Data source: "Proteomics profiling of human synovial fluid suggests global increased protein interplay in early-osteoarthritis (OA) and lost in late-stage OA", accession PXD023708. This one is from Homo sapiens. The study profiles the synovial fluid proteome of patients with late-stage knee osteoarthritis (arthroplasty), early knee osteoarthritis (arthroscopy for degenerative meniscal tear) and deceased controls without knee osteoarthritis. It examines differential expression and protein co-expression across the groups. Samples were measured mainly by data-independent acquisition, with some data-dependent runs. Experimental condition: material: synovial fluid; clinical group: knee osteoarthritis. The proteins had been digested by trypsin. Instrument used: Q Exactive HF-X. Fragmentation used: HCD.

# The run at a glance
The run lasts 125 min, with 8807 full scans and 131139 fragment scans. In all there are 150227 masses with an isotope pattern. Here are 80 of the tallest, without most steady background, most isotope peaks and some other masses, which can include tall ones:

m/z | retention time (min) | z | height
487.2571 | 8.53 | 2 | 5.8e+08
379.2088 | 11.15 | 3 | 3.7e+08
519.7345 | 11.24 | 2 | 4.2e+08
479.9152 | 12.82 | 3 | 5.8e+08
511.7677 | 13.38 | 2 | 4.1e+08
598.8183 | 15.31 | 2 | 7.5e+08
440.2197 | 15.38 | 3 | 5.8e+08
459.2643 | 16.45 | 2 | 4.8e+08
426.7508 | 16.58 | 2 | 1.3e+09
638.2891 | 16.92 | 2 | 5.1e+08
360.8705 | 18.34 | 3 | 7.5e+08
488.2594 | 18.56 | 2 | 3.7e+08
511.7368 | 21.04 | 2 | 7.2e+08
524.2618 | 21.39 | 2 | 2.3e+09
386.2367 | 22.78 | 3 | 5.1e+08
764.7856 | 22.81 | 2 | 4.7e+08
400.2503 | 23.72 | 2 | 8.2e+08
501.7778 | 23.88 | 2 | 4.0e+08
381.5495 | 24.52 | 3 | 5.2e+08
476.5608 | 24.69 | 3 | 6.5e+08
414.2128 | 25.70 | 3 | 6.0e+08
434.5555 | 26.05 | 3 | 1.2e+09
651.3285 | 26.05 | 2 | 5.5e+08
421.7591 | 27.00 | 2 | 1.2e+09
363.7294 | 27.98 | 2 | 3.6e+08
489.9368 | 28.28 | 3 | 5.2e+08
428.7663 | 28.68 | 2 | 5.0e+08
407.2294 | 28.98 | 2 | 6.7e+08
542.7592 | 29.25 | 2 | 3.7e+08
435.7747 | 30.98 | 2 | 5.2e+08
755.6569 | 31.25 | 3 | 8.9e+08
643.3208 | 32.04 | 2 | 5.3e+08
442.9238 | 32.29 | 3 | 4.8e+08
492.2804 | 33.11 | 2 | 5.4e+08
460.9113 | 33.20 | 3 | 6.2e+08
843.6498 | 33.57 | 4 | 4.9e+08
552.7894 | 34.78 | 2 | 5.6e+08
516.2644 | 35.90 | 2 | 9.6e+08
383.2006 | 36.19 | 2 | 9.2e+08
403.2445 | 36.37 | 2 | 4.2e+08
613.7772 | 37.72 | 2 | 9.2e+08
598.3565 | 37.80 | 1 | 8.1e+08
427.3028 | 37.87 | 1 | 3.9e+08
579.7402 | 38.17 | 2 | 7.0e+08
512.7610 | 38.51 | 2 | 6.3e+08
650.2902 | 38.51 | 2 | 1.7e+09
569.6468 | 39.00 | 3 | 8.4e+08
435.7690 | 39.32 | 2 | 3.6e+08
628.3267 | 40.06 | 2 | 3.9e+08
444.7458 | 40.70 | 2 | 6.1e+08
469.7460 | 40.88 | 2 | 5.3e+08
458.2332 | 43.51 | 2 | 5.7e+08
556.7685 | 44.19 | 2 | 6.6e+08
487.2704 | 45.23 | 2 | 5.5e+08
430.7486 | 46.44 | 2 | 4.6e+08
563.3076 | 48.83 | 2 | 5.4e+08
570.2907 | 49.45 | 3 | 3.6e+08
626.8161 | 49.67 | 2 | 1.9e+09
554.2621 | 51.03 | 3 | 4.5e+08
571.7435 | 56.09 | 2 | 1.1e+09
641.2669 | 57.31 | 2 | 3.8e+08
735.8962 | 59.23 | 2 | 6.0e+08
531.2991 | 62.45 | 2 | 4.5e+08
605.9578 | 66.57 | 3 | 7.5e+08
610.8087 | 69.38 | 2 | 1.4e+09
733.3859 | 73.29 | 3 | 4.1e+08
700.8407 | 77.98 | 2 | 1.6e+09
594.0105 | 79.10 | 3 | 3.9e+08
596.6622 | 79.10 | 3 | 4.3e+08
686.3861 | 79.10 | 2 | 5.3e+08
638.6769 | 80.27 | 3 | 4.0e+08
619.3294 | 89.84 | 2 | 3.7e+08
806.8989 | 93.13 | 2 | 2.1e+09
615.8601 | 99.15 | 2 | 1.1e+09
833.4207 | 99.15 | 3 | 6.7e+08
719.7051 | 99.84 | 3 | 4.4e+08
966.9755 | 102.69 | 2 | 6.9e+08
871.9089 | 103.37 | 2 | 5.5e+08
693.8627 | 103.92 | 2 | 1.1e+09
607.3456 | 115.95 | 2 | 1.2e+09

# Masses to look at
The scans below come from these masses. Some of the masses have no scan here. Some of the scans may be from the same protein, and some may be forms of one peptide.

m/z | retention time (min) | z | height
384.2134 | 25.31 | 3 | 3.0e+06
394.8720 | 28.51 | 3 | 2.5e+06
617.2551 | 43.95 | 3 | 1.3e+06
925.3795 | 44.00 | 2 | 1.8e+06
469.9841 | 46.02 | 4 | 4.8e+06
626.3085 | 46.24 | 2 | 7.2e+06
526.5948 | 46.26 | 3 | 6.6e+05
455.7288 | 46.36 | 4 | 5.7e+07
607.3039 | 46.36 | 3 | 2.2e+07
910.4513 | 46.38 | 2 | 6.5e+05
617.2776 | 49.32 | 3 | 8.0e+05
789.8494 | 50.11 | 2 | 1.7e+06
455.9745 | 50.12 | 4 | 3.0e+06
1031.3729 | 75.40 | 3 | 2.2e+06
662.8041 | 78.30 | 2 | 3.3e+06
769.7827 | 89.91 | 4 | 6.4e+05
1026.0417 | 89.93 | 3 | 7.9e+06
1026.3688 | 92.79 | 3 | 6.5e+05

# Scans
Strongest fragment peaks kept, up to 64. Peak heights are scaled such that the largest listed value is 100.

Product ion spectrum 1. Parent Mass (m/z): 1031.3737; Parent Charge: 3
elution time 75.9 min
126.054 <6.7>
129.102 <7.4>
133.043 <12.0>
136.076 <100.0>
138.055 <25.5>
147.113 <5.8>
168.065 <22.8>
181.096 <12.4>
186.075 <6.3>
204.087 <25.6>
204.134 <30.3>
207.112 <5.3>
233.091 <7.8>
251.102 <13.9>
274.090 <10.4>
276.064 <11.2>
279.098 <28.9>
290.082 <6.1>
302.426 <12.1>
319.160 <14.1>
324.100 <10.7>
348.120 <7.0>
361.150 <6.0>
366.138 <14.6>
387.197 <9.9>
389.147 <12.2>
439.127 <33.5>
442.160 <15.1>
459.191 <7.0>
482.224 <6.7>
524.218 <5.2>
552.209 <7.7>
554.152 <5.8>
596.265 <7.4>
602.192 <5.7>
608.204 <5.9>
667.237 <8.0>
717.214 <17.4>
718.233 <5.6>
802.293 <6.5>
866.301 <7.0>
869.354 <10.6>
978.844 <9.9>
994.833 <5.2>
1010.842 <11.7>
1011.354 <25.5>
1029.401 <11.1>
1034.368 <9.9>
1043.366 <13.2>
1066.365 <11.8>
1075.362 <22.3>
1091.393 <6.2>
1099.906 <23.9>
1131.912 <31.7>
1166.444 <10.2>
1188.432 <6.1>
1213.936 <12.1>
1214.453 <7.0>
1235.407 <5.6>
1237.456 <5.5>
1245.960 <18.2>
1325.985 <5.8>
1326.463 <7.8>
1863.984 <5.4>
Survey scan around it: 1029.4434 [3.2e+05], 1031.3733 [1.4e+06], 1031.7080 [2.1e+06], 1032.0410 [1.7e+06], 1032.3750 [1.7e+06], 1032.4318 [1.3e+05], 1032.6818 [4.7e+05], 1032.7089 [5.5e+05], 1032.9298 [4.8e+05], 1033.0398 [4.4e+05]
Labelled peaks: 147.113 y1 +K, 204.134 y2 +G, 319.160 y3 +D, 482.224 y4 +Y, 596.265 y5 +N, 869.354 y8 +SGE, 1029.401 y9 +C[Carbamidomethyl], 1166.444 y10 +H, 866.301 y14++, 1010.842 y16++ +C[Carbamidomethyl]E, 1075.362 y17++ +E, 1131.912 y18++ +L, 1188.432 y19++ +I, 1245.960 y20++ +D, 1325.985 y21++ +C[Carbamidomethyl], 279.098 b2 +YD, 442.160 b3 +Y, 602.192 b4 +C[Carbamidomethyl], 717.214 b5 +D, 129.102 y1-H2O, 978.844 y16-CH4SO++, 1043.366 y17-CH4SO++, 1066.365 y17-H2O++, 1099.906 y18-CH4SO++, 1237.456 y20-NH3++, 1214.453 b9-H2O, 251.102 a2, 276.064 int C[Carbamidomethyl]D, 290.082 int EC[Carbamidomethyl], 324.100 int YC[Carbamidomethyl], 389.147 int C[Carbamidomethyl]DI, 439.127 int DYC[Carbamidomethyl], 552.209 int YC[Carbamidomethyl]DI, 554.152 int DYC[Carbamidomethyl]D, 133.043 imm(C(cam)), 136.076 imm(Y)
Plausible peptides:
- YDYC[Carbamidomethyl]DILEC[Carbamidomethyl]EEEC[Carbamidomethyl]M[Oxidation]HC[Carbamidomethyl]SGENYDGK	99%
From: Plasminogen (PLG, P00747)

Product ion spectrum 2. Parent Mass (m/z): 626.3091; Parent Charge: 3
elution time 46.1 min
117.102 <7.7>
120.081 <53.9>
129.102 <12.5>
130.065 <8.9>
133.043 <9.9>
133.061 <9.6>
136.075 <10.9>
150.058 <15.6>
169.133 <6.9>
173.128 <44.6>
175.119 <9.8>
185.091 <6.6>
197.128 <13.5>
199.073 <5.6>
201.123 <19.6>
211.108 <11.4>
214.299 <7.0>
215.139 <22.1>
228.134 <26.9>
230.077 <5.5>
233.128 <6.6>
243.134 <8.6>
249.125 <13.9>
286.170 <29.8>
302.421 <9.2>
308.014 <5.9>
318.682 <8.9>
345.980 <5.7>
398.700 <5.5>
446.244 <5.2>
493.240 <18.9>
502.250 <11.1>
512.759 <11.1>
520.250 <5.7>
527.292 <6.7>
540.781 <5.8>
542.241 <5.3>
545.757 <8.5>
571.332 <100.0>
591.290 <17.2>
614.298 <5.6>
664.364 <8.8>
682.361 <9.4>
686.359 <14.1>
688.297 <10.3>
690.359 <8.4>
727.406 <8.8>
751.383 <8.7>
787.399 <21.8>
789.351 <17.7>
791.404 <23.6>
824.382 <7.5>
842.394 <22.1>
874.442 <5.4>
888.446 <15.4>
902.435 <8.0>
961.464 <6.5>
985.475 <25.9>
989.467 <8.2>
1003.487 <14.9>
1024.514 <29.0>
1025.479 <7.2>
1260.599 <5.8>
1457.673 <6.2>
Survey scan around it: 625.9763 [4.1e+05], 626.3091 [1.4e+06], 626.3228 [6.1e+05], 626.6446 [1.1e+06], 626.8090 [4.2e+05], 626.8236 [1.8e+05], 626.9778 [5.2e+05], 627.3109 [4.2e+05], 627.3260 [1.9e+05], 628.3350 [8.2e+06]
Labelled peaks: 175.119 y1 +R, 571.332 y4 +PNK[Carbamidomethyl], 286.170 y4++, 686.359 y5 +D, 787.399 y6 +T, 888.446 y7 +T, 874.442 y13++, 243.134 b2 +EL, 682.361 b5 +RPW, 842.394 b6 +C[Carbamidomethyl], 989.467 b7 +F, 545.757 b8++ +T, 664.364 b5-H2O, 824.382 b6-H2O, 215.139 a2, 120.081 imm(F), 133.043 imm(C(cam))
Plausible peptides:
- ELRPWC[Carbamidomethyl]FTTDPNK[Carbamidomethyl]R	70%
- something unlisted	30%
From: Plasminogen (PLG, P00747), if the peptide is right

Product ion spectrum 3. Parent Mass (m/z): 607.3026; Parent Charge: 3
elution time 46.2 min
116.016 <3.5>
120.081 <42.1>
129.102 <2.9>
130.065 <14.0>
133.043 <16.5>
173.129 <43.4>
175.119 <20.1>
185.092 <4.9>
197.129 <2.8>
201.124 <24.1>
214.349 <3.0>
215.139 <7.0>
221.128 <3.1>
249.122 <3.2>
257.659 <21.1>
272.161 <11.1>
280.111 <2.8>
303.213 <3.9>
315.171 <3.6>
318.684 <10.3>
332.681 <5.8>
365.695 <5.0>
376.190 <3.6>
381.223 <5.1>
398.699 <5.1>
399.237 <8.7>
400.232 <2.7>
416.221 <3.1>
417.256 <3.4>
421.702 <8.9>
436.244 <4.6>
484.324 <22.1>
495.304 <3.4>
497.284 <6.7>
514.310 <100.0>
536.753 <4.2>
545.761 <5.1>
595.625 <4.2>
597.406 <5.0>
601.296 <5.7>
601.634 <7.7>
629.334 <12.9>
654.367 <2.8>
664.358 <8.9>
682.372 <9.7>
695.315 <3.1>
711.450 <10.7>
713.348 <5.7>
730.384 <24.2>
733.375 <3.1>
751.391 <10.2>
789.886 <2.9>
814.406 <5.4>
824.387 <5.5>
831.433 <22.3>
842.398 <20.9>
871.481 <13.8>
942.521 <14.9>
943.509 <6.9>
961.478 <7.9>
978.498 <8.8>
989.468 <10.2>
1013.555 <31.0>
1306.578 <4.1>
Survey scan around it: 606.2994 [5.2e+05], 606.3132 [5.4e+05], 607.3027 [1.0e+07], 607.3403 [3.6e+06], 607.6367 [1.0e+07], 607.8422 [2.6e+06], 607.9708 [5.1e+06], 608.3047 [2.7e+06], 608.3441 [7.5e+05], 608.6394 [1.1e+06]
Labelled peaks: 175.119 y1 +R, 303.213 y2 +K, 417.256 y3 +N, 514.310 y4 +P, 257.659 y4++, 629.334 y5 +D, 315.171 y5++, 730.384 y6 +T, 365.695 y6++, 831.433 y7 +T, 416.221 y7++, 978.498 y8 +F, 399.237 b3 +ELR, 682.372 b5 +PW, 842.398 b6 +C[Carbamidomethyl], 421.702 b6++, 989.468 b7 +F, 545.761 b8++ +T, 1306.578 b10 +TD, 400.232 y3-NH3, 497.284 y4-NH3, 713.348 y6-NH3, 814.406 y7-NH3, 961.478 y8-NH3, 381.223 b3-H2O, 664.358 b5-H2O, 332.681 b5-H2O++, 824.387 b6-H2O, 536.753 b8-H2O++, 215.139 a2, 601.296 parent-H2O+++, 601.634 parent-NH3+++, 221.128 int FT-CO, 249.122 int FT, 120.081 imm(F), 133.043 imm(C(cam))
Plausible peptides:
- ELRPWC[Carbamidomethyl]FTTDPNKR	99%
From: Plasminogen (PLG, P00747)
Another precursor seems to contribute: TVAAC[Carbamidomethyl]NLPIVR (2+), giving 201.124 b2, 272.161 b3, 484.324 y4, 597.406 y5, 711.450 y6, 871.481 y7, 942.521 y8, 1013.555 y9

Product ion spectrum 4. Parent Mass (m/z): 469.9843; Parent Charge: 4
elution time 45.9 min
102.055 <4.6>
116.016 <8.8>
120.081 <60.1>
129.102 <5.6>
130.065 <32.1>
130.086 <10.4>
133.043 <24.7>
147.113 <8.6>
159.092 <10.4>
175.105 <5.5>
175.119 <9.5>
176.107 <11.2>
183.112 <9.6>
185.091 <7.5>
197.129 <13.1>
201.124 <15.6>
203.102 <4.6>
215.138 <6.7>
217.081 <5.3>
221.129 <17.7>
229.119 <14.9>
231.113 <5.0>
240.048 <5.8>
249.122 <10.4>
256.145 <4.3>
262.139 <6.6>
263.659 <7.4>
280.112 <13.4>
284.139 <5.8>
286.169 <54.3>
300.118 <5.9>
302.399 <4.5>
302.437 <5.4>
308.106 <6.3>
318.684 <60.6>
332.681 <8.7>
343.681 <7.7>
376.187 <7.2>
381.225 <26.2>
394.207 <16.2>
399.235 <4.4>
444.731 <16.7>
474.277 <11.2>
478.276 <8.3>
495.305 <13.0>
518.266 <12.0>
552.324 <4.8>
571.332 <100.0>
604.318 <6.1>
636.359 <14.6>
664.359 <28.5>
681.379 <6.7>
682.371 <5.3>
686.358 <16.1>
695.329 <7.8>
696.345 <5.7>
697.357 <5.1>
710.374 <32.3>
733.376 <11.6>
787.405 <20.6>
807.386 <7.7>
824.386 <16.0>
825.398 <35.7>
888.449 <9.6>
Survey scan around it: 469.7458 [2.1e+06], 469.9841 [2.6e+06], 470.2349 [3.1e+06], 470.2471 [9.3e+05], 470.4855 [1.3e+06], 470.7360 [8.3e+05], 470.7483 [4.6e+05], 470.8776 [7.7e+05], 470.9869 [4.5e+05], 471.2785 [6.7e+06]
Compared with scan 3, the neutral mass is about 57.02 Da heavier. The peaks in common include that scan's b3, b5 and y1. Shifted by that mass, divided by the ion's charge: scan 3's y3 to 474.277, y4 to 571.332, y4++ to 286.169, y5 to 686.358, y5++ to 343.681.
Labelled peaks: 175.119 y1 +R, 474.277 y3 +NK[Carbamidomethyl], 571.332 y4 +P, 286.169 y4++, 686.358 y5 +D, 343.681 y5++, 787.405 y6 +T, 394.207 y6++, 888.449 y7 +T, 444.731 y7++, 518.266 y8++ +F, 399.235 b3 +ELR, 682.371 b5 +PW, 381.225 b3-H2O, 478.276 b4-H2O, 664.359 b5-H2O, 332.681 b5-H2O++, 824.386 b6-H2O, 102.055 a1, 215.138 a2, 185.091 int TT-H2O, 203.102 int TT, 217.081 int TD, 221.129 int FT-CO, 231.113 int FT-H2O, 249.122 int FT, 256.145 int PW-CO, 280.112 int C[Carbamidomethyl]F-CO, 284.139 int PW, 308.106 int C[Carbamidomethyl]F, 120.081 imm(F), 133.043 imm(C(cam)), 159.092 imm(W)
Plausible peptides:
- ELRPWC[Carbamidomethyl]FTTDPNK[Carbamidomethyl]R	75%
- something unlisted	25%
From: Plasminogen (PLG, P00747), if the peptide is right

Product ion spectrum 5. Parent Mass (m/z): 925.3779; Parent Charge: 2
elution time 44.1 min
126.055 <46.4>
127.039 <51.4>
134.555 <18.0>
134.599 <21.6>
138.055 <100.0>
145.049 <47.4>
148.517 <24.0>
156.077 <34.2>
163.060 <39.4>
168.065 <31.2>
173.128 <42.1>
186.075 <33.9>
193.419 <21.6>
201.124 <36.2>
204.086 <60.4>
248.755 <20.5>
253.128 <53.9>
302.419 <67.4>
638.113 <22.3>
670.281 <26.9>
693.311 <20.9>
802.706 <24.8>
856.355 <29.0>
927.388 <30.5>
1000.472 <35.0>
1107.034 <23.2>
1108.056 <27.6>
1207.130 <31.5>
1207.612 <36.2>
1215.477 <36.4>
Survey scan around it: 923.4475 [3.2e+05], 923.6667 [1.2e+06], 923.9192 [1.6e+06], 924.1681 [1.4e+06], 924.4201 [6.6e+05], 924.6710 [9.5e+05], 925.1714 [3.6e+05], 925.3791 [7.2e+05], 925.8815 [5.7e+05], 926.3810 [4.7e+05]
Labelled peaks: 156.077 y1 +H, 253.128 y2 +P, 670.281 y6, 856.355 y7 +W, 927.388 y8 +A, 1215.477 y10 +C[Carbamidomethyl]Q
Plausible peptides:
- TM[Oxidation]SGLEC[Carbamidomethyl]QAWDSQSPH	90%
From: Plasminogen (PLG, P00747)

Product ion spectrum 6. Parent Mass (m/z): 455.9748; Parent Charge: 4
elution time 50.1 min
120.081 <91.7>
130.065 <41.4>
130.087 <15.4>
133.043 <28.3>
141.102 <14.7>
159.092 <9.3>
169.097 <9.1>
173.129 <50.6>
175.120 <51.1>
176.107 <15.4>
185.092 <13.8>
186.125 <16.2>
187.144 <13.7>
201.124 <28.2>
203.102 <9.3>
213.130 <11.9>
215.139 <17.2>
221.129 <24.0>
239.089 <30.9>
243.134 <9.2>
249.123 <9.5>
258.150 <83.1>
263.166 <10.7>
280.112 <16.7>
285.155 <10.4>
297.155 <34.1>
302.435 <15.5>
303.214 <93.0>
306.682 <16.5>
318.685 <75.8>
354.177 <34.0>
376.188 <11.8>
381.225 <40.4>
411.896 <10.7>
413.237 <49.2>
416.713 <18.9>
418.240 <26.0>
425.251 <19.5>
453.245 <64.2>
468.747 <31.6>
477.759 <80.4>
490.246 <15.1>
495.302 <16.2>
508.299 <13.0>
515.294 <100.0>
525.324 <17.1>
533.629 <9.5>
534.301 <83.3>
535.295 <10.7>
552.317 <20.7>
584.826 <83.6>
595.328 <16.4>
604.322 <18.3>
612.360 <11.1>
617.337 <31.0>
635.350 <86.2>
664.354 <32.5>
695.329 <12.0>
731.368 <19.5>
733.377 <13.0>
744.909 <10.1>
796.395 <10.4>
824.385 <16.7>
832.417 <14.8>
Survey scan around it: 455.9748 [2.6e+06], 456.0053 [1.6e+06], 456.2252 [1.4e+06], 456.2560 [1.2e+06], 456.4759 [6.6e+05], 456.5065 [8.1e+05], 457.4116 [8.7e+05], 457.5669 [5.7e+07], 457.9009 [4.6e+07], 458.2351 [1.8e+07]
Against scan 3, this peptide measures about 0.98 Da heavier. Shared peaks include scan 3's y1 and y2. Moved by the same mass, divided by the ion's charge: scan 3's y3 to 418.240, y4 to 515.294, y4++ to 258.150, y6 to 731.368, y7 to 832.417.
Labelled peaks: 175.120 y1 +R, 303.214 y2 +K, 418.240 y3 +N[Deamidated], 515.294 y4 +P, 258.150 y4++, 731.368 y6 +TD, 832.417 y7 +T, 416.713 y7++, 490.246 y8++ +F, 243.134 b2 +EL, 381.225 b3-H2O, 664.354 b5-H2O, 824.385 b6-H2O, 215.139 a2, 120.081 imm(F), 133.043 imm(C(cam)), 159.092 imm(W)
Plausible peptides:
- ELRPWC[Carbamidomethyl]FTTDPN[Deamidated]KR	99%
From: Plasminogen (PLG, P00747)

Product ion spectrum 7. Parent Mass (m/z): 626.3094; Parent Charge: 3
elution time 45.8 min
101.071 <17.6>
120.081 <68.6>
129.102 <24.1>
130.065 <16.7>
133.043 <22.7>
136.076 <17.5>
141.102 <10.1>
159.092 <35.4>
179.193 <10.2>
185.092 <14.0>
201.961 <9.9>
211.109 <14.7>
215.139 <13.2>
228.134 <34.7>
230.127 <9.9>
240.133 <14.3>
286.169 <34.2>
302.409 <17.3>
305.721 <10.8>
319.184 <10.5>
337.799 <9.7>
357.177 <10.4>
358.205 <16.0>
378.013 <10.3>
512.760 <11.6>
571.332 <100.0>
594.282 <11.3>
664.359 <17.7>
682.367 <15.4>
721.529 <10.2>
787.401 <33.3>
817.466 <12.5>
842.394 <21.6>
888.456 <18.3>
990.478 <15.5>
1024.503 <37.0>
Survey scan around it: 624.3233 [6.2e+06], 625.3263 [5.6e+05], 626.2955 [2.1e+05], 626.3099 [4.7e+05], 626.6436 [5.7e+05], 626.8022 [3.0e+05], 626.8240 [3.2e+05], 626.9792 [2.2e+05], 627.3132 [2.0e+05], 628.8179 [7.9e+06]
Labelled peaks: 571.332 y4, 286.169 y4++, 787.401 y6 +TD, 888.456 y7 +T, 682.367 b5, 842.394 b6 +C[Carbamidomethyl], 240.133 b4-NH3++, 664.359 b5-H2O, 215.139 a2, 120.081 imm(F), 133.043 imm(C(cam)), 159.092 imm(W)
Plausible peptides:
- ELRPWC[Carbamidomethyl]FTTDPNK[Carbamidomethyl]R	35%
- something unlisted	65%
From: Plasminogen (PLG, P00747), if the peptide is right

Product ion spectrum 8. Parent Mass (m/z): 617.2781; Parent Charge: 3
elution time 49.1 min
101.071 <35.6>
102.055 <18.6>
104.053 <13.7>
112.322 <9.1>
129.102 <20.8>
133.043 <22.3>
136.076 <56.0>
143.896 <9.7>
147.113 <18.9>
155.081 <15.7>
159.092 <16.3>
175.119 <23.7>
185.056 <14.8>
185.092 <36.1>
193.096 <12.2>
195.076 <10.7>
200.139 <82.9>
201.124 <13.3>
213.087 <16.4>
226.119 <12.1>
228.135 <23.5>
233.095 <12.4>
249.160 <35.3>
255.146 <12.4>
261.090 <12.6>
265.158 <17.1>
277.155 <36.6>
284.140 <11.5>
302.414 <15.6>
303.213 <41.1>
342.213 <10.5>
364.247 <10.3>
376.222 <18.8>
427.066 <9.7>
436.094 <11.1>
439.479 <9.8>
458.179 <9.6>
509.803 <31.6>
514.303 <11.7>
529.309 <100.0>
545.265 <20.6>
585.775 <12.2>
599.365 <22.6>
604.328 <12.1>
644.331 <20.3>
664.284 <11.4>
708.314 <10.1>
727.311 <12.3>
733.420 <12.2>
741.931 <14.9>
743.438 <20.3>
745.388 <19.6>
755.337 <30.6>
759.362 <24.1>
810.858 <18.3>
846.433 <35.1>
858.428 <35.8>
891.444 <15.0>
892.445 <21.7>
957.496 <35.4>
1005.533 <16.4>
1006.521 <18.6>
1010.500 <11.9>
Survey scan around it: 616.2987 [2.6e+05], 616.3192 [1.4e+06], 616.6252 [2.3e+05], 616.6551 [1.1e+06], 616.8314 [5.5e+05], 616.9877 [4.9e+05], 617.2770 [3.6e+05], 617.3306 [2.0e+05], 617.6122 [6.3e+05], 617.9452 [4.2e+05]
Labelled peaks: 175.119 y1 +R, 303.213 y2 +K, 529.309 y4 +PE, 265.158 y4++, 644.331 y5 +D, 745.388 y6 +T, 846.433 y7 +T, 755.337 y12++, 213.087 b2 +DP, 810.858 y13-NH3++, 195.076 b2-H2O, 664.284 b6-NH3, 185.092 a2, 101.071 imm(Q), 102.055 imm(E), 133.043 imm(C(cam)), 136.076 imm(Y), 159.092 imm(W)
Plausible peptides:
- DPQGPWC[Carbamidomethyl]YTTDPEKR	99%
From: Plasminogen (PLG, P00747)

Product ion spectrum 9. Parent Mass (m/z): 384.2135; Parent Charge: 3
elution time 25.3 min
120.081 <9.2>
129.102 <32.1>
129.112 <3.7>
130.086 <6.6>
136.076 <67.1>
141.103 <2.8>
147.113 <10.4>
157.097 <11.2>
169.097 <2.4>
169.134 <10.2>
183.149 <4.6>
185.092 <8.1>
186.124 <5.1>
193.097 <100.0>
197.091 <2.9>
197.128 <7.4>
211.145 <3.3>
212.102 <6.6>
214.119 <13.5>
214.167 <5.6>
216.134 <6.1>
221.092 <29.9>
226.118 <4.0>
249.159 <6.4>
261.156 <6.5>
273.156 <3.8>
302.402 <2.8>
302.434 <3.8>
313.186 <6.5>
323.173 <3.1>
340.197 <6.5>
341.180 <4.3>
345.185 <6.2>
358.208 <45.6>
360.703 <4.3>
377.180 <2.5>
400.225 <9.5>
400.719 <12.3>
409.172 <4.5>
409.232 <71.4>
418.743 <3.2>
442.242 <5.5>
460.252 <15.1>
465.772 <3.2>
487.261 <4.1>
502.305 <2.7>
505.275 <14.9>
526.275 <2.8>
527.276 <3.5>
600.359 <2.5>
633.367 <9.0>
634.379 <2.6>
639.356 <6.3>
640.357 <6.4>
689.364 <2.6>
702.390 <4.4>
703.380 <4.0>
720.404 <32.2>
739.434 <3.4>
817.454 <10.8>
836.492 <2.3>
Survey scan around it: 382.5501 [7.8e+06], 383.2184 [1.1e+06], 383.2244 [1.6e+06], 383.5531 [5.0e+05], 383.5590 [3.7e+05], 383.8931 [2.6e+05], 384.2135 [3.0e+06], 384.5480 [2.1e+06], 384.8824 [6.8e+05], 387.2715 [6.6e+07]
Labelled peaks: 147.113 y1 +K, 261.156 y2 +N, 358.208 y3 +P, 505.275 y4 +F, 633.367 y5 +K, 720.404 y6 +S, 360.703 y6++, 817.454 y7 +P, 409.232 y7++, 273.156 y7+++, 465.772 y8++ +I, 221.092 b2 +GY, 129.102 y1-H2O, 130.086 y1-NH3, 340.197 y3-H2O, 341.180 y3-NH3, 702.390 y6-H2O, 703.380 y6-NH3, 400.225 y7-H2O++, 400.719 y7-NH3++, 193.097 a2, 157.097 int PS-CO, 183.149 int IP-CO, 185.092 int PS, 211.145 int IP, 212.102 int PN, 216.134 int SK, 313.186 int PSK, 460.252 int PSKF, 120.081 imm(F), 136.076 imm(Y)
Plausible peptides:
- GYIPSKFPNK	99%
From: Plasminogen (PLG, P00747)

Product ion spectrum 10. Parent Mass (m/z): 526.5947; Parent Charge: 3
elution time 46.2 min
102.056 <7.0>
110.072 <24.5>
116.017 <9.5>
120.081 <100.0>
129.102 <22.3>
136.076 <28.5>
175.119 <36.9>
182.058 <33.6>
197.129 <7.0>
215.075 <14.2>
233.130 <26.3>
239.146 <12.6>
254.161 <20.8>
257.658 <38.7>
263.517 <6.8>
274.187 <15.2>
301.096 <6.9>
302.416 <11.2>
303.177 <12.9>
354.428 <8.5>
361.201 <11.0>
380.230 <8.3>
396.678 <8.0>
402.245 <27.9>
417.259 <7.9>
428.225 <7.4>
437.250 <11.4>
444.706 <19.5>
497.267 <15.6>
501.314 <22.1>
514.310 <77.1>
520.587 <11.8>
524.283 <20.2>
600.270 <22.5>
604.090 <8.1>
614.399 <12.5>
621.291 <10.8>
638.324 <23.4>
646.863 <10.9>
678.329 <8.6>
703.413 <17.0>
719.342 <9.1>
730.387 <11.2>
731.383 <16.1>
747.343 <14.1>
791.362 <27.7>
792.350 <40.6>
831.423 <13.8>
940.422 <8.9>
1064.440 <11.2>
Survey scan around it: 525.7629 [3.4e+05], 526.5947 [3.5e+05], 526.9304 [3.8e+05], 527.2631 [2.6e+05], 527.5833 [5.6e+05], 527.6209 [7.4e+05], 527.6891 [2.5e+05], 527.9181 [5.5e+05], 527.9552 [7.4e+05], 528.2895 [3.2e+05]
Relative to scan 3, the neutral mass is about 242.12 Da lighter. Shared peaks include that scan's y1, y3, y4, y4++, y6 and y7. Shifted by that mass: scan 3's b6 to 600.270 (b4 here), b7 to 747.343 (b5 here).
Labelled peaks: 175.119 y1 +R, 417.259 y3 +NK, 514.310 y4 +P, 257.658 y4++, 730.387 y6 +TD, 831.423 y7 +T, 254.161 b2 +RP, 600.270 b4 +WC[Carbamidomethyl], 747.343 b5 +F, 719.342 a5, 520.587 parent-H2O+++, 120.081 imm(F)
Plausible peptides:
- RPWC[Carbamidomethyl]FTTDPNKR	99%
From: Plasminogen (PLG, P00747)

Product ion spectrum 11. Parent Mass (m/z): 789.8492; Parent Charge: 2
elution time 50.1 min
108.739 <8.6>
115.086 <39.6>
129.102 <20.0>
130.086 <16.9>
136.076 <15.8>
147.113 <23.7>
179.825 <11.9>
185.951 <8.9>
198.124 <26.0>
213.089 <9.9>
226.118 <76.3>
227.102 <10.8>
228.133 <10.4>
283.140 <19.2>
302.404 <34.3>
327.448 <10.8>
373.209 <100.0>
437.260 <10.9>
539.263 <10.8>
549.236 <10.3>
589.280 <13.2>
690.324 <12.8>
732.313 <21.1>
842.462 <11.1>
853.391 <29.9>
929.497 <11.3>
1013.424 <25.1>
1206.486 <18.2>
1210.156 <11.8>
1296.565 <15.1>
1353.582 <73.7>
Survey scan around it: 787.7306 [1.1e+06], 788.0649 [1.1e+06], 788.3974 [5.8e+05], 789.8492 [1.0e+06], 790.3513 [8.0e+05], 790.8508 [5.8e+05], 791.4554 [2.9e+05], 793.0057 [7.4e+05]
Labelled peaks: 147.113 y1 +K, 373.209 y3 +PE, 589.280 y5 +TD, 690.324 y6 +T, 853.391 y7 +Y, 1013.424 y8 +C[Carbamidomethyl], 1296.565 y10 +PW, 1353.582 y11 +G, 226.118 b2 +PQ, 283.140 b3 +G, 1206.486 b10, 129.102 y1-H2O, 130.086 y1-NH3, 732.313 y12-H2O++, 549.236 b5-NH3, 198.124 a2, 227.102 int PE, 136.076 imm(Y)
Plausible peptides:
- PQGPWC[Carbamidomethyl]YTTDPEK	99%
From: Plasminogen (PLG, P00747)

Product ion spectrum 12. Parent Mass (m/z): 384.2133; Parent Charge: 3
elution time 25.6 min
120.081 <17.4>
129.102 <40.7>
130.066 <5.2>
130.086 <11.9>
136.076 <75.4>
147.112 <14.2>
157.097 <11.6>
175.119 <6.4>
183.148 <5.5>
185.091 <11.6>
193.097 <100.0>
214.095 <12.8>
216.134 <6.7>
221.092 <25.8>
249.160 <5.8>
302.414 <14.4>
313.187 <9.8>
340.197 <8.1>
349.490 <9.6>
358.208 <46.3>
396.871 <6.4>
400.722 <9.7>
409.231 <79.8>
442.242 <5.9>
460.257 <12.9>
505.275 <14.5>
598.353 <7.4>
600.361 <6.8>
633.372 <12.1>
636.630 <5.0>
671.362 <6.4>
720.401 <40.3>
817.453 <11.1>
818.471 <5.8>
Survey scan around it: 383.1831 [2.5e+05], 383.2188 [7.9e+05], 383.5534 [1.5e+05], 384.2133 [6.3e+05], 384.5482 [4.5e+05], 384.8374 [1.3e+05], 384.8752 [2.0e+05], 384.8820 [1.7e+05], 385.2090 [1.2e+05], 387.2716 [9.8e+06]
The same precursor as scan 9 and at about the same time. Recurring here: scan 9's b2, y1, y3, y4, y5, y6, y7 and y7++.
Labelled peaks: 147.112 y1 +K, 358.208 y3 +PN, 505.275 y4 +F, 633.372 y5 +K, 720.401 y6 +S, 817.453 y7 +P, 409.231 y7++, 221.092 b2 +GY, 129.102 y1-H2O, 130.086 y1-NH3, 340.197 y3-H2O, 400.722 y7-NH3++, 193.097 a2, 157.097 int PS-CO, 185.091 int PS, 216.134 int SK, 313.187 int PSK, 460.257 int PSKF, 120.081 imm(F), 136.076 imm(Y)
Plausible peptides:
- GYIPSKFPNK	99%
From: Plasminogen (PLG, P00747)

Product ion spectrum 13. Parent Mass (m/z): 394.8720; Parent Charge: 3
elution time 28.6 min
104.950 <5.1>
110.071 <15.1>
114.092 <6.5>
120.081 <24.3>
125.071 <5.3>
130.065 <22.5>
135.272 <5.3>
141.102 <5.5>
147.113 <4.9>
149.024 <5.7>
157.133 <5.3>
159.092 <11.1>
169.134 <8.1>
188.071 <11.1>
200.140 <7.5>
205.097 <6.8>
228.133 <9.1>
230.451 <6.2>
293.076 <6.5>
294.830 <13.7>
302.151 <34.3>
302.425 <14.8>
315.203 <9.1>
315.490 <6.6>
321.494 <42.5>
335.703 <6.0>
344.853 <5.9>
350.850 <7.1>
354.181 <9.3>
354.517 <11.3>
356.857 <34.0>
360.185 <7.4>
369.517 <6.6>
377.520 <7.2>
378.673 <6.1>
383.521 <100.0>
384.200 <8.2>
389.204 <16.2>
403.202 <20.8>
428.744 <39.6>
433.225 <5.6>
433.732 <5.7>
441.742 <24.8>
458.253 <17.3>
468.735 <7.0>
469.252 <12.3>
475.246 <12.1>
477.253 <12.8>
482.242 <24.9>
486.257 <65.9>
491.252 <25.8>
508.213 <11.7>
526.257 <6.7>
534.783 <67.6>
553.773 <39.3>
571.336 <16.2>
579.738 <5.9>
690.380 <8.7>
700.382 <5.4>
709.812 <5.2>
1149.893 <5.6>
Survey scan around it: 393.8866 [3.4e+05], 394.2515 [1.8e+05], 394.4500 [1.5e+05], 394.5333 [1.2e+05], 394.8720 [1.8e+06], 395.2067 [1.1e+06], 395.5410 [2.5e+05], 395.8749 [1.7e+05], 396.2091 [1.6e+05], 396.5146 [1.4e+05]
Labelled peaks: 205.097 y1 +W, 302.151 y2 +P, 458.253 y3 +R, 571.336 y4 +L, 700.382 y5 +E, 428.744 y6++ +R, 486.257 y7++ +D, 534.783 y8++ +P, 356.857 y8+++, 477.253 y7-H2O++, 354.181 b6-H2O++, 159.092 imm(W)
Plausible peptides:
- NPDRELRPW	99%
From: Plasminogen (PLG, P00747)

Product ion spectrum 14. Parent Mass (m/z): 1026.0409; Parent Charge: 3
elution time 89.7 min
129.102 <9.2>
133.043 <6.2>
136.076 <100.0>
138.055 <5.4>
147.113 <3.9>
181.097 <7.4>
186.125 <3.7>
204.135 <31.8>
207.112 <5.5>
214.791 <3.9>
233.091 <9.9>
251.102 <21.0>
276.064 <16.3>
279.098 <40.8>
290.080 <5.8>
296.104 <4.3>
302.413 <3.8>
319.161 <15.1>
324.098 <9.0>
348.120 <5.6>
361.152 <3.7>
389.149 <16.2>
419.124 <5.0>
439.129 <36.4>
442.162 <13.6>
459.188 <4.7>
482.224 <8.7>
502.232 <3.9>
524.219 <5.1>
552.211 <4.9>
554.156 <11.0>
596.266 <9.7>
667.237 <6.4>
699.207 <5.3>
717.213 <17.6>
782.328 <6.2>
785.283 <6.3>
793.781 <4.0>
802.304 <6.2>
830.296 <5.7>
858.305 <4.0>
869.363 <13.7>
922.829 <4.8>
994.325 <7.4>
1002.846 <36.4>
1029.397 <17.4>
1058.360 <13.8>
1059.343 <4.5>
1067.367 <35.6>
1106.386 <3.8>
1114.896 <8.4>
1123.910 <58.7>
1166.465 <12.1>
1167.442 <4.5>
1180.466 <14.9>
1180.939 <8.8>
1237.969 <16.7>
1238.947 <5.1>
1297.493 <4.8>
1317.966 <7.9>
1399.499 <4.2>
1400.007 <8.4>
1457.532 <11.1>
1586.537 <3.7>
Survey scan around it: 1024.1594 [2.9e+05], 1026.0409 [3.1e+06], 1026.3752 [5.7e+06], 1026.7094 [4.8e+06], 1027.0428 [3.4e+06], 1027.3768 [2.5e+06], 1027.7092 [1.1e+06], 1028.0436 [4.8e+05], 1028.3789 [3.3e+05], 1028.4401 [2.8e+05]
Against scan 1, this peptide measures about 16.00 Da lighter. Recurring here: scan 1's y1, y2, y3, y4, y5, y8, y9 and y10. Shifted by that mass, divided by the ion's charge: that scan's y14++ to 858.305, y16++ to 1002.846, y17++ to 1067.367, y18++ to 1123.910, y20++ to 1237.969.
Labelled peaks: 147.113 y1 +K, 204.135 y2 +G, 319.161 y3 +D, 482.224 y4 +Y, 596.266 y5 +N, 782.328 y7 +GE, 869.363 y8 +S, 1029.397 y9 +C[Carbamidomethyl], 1166.465 y10 +H, 1297.493 y11 +M, 1457.532 y12 +C[Carbamidomethyl], 1586.537 y13 +E, 793.781 y13++, 858.305 y14++ +E, 922.829 y15++ +E, 1002.846 y16++ +C[Carbamidomethyl], 1067.367 y17++ +E, 1123.910 y18++ +L, 1180.466 y19++ +I, 1237.969 y20++ +D, 1317.966 y21++ +C[Carbamidomethyl], 1399.499 y22++ +Y, 279.098 b2 +YD, 442.162 b3 +Y, 717.213 b5 +C[Carbamidomethyl]D, 830.296 b6 +I, 129.102 y1-H2O, 186.125 y2-H2O, 785.283 y13-NH3++, 994.325 y16-NH3++, 1058.360 y17-H2O++, 1114.896 y18-H2O++, 699.207 b5-H2O, 251.102 a2, 802.304 a6, 276.064 int C[Carbamidomethyl]D, 290.080 int EC[Carbamidomethyl], 296.104 int YC[Carbamidomethyl]-CO, 324.098 int YC[Carbamidomethyl], 389.149 int C[Carbamidomethyl]DI, 419.124 int EC[Carbamidomethyl]E, 439.129 int DYC[Carbamidomethyl], 502.232 int C[Carbamidomethyl]DIL, 552.211 int YC[Carbamidomethyl]DI, 554.156 int DYC[Carbamidomethyl]D, 133.043 imm(C(cam)), 136.076 imm(Y), 1400.007 y22++ 13C
Plausible peptides:
- YDYC[Carbamidomethyl]DILEC[Carbamidomethyl]EEEC[Carbamidomethyl]MHC[Carbamidomethyl]SGENYDGK	99%
From: Plasminogen (PLG, P00747)

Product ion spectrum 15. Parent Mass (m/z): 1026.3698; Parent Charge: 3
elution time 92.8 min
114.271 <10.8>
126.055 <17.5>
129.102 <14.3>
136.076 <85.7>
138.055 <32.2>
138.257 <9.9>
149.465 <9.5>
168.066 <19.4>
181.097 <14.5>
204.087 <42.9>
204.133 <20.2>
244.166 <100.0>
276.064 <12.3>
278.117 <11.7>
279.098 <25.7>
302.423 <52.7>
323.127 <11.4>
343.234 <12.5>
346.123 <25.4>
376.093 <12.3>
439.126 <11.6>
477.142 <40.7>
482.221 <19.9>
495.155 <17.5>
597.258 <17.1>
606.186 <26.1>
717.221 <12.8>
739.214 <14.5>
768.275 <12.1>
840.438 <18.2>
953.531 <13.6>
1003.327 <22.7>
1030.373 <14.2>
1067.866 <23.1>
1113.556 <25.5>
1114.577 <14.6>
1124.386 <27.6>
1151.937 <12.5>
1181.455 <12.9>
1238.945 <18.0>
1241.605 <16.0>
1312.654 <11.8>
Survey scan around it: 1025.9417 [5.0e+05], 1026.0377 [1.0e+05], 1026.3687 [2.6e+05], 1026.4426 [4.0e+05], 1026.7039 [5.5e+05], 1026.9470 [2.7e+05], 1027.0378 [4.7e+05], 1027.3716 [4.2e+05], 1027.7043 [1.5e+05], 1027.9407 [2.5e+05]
Against scan 14, this peptide measures about 0.99 Da heavier. The peaks in common include scan 14's b2, b5, y2 and y4. Moved by the same mass, divided by the ion's charge: that scan's y5 to 597.258, y9 to 1030.373, y16++ to 1003.327, y17++ to 1067.866, y18++ to 1124.386.
Labelled peaks: 204.133 y2 +GK, 482.221 y4 +YD, 597.258 y5 +N[Deamidated], 1030.373 y9, 1003.327 y16++, 1067.866 y17++ +E, 1124.386 y18++ +L, 279.098 b2 +YD, 717.221 b5 +YC[Carbamidomethyl]D, 129.102 y1-H2O, 439.126 int DYC[Carbamidomethyl], 136.076 imm(Y)
Plausible peptides:
- YDYC[Carbamidomethyl]DILEC[Carbamidomethyl]EEEC[Carbamidomethyl]MHC[Carbamidomethyl]SGEN[Deamidated]YDGK	90%
From: Plasminogen (PLG, P00747)

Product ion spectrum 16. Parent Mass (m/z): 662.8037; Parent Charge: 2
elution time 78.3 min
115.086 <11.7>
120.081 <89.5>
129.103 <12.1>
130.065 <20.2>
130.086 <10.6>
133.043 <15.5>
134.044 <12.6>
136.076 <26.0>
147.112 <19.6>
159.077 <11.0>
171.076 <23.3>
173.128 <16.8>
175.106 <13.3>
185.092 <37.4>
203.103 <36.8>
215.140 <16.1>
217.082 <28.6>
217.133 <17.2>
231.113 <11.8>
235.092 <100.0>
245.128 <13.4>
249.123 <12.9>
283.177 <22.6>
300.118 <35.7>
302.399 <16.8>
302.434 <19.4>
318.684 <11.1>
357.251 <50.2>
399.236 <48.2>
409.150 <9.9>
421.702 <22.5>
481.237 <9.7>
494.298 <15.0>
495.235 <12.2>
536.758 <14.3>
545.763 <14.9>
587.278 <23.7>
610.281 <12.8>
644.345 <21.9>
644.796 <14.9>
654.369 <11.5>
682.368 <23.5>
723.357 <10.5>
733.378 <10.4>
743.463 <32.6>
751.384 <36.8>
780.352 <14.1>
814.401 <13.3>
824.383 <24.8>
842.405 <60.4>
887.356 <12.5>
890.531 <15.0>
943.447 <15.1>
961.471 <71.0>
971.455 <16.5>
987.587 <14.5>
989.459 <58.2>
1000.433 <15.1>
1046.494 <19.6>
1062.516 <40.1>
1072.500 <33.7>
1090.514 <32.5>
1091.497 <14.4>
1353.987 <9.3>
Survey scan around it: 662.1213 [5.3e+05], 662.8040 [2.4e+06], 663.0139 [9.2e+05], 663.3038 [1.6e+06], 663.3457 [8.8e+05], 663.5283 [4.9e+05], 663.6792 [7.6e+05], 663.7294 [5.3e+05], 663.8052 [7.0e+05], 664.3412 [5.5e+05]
Compared with scan 3, this peptide measures about 495.29 Da lighter. Shared peaks include that scan's b3, b5, b6, b6++, b7 and b8++. Shifted by that mass: scan 3's y5 to 134.044 (y1 here), y6 to 235.092 (y2 here).
Labelled peaks: 134.044 y1 +D, 235.092 y2 +T, 399.236 b3 +ELR, 682.368 b5 +PW, 842.405 b6 +C[Carbamidomethyl], 421.702 b6++, 989.459 b7 +F, 495.235 b7++, 1090.514 b8 +T, 545.763 b8++, 217.082 y2-H2O, 824.383 b6-H2O, 971.455 b7-H2O, 1072.500 b8-H2O, 536.758 b8-H2O++, 587.278 b9-H2O++, 215.140 a2, 654.369 a5, 814.401 a6, 961.471 a7, 1062.516 a8, 175.106 int TT-CO, 185.092 int TT-H2O, 203.103 int TT, 231.113 int FT-H2O, 249.123 int FT, 120.081 imm(F), 133.043 imm(C(cam))
Plausible peptides:
- ELRPWC[Carbamidomethyl]FTTD	99%
From: Plasminogen (PLG, P00747)

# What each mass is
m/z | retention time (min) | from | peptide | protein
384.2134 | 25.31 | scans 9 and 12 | GYIPSKFPNK | PLG
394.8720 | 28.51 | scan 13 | NPDRELRPW | PLG
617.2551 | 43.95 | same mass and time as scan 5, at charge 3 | TM[Oxidation]SGLEC[Carbamidomethyl]QAWDSQSPH | PLG
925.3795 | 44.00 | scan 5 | TM[Oxidation]SGLEC[Carbamidomethyl]QAWDSQSPH | PLG
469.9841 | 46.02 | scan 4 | ELRPWC[Carbamidomethyl]FTTDPNK[Carbamidomethyl]R (uncertain) | PLG, if the peptide is right
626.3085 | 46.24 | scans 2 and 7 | ELRPWC[Carbamidomethyl]FTTDPNK[Carbamidomethyl]R (uncertain) | PLG, if the peptide is right
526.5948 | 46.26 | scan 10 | RPWC[Carbamidomethyl]FTTDPNKR | PLG
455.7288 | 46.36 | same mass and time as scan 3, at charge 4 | ELRPWC[Carbamidomethyl]FTTDPNKR | PLG
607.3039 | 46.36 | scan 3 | ELRPWC[Carbamidomethyl]FTTDPNKR | PLG
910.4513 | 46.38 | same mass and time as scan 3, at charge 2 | ELRPWC[Carbamidomethyl]FTTDPNKR | PLG
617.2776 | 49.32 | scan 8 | DPQGPWC[Carbamidomethyl]YTTDPEKR | PLG
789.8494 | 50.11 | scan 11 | PQGPWC[Carbamidomethyl]YTTDPEK | PLG
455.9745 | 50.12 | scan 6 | ELRPWC[Carbamidomethyl]FTTDPN[Deamidated]KR | PLG
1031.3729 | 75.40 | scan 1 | YDYC[Carbamidomethyl]DILEC[Carbamidomethyl]EEEC[Carbamidomethyl]M[Oxidation]HC[Carbamidomethyl]SGENYDGK | PLG
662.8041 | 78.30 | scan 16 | ELRPWC[Carbamidomethyl]FTTD | PLG
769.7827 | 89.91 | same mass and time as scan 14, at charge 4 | YDYC[Carbamidomethyl]DILEC[Carbamidomethyl]EEEC[Carbamidomethyl]MHC[Carbamidomethyl]SGENYDGK | PLG
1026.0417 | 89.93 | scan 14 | YDYC[Carbamidomethyl]DILEC[Carbamidomethyl]EEEC[Carbamidomethyl]MHC[Carbamidomethyl]SGENYDGK | PLG
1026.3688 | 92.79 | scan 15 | YDYC[Carbamidomethyl]DILEC[Carbamidomethyl]EEEC[Carbamidomethyl]MHC[Carbamidomethyl]SGEN[Deamidated]YDGK | PLG

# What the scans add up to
- Scans 1, 3, 5, 6, 8, 9, 10, 11, 12, 13, 14, 15 and 16: 9 peptides of Plasminogen (PLG, P00747). These scans cover residues 158-196, 200-215, 218-227 and 236-253 of its 810 residues. Scans 2, 4 and 7 may belong here too.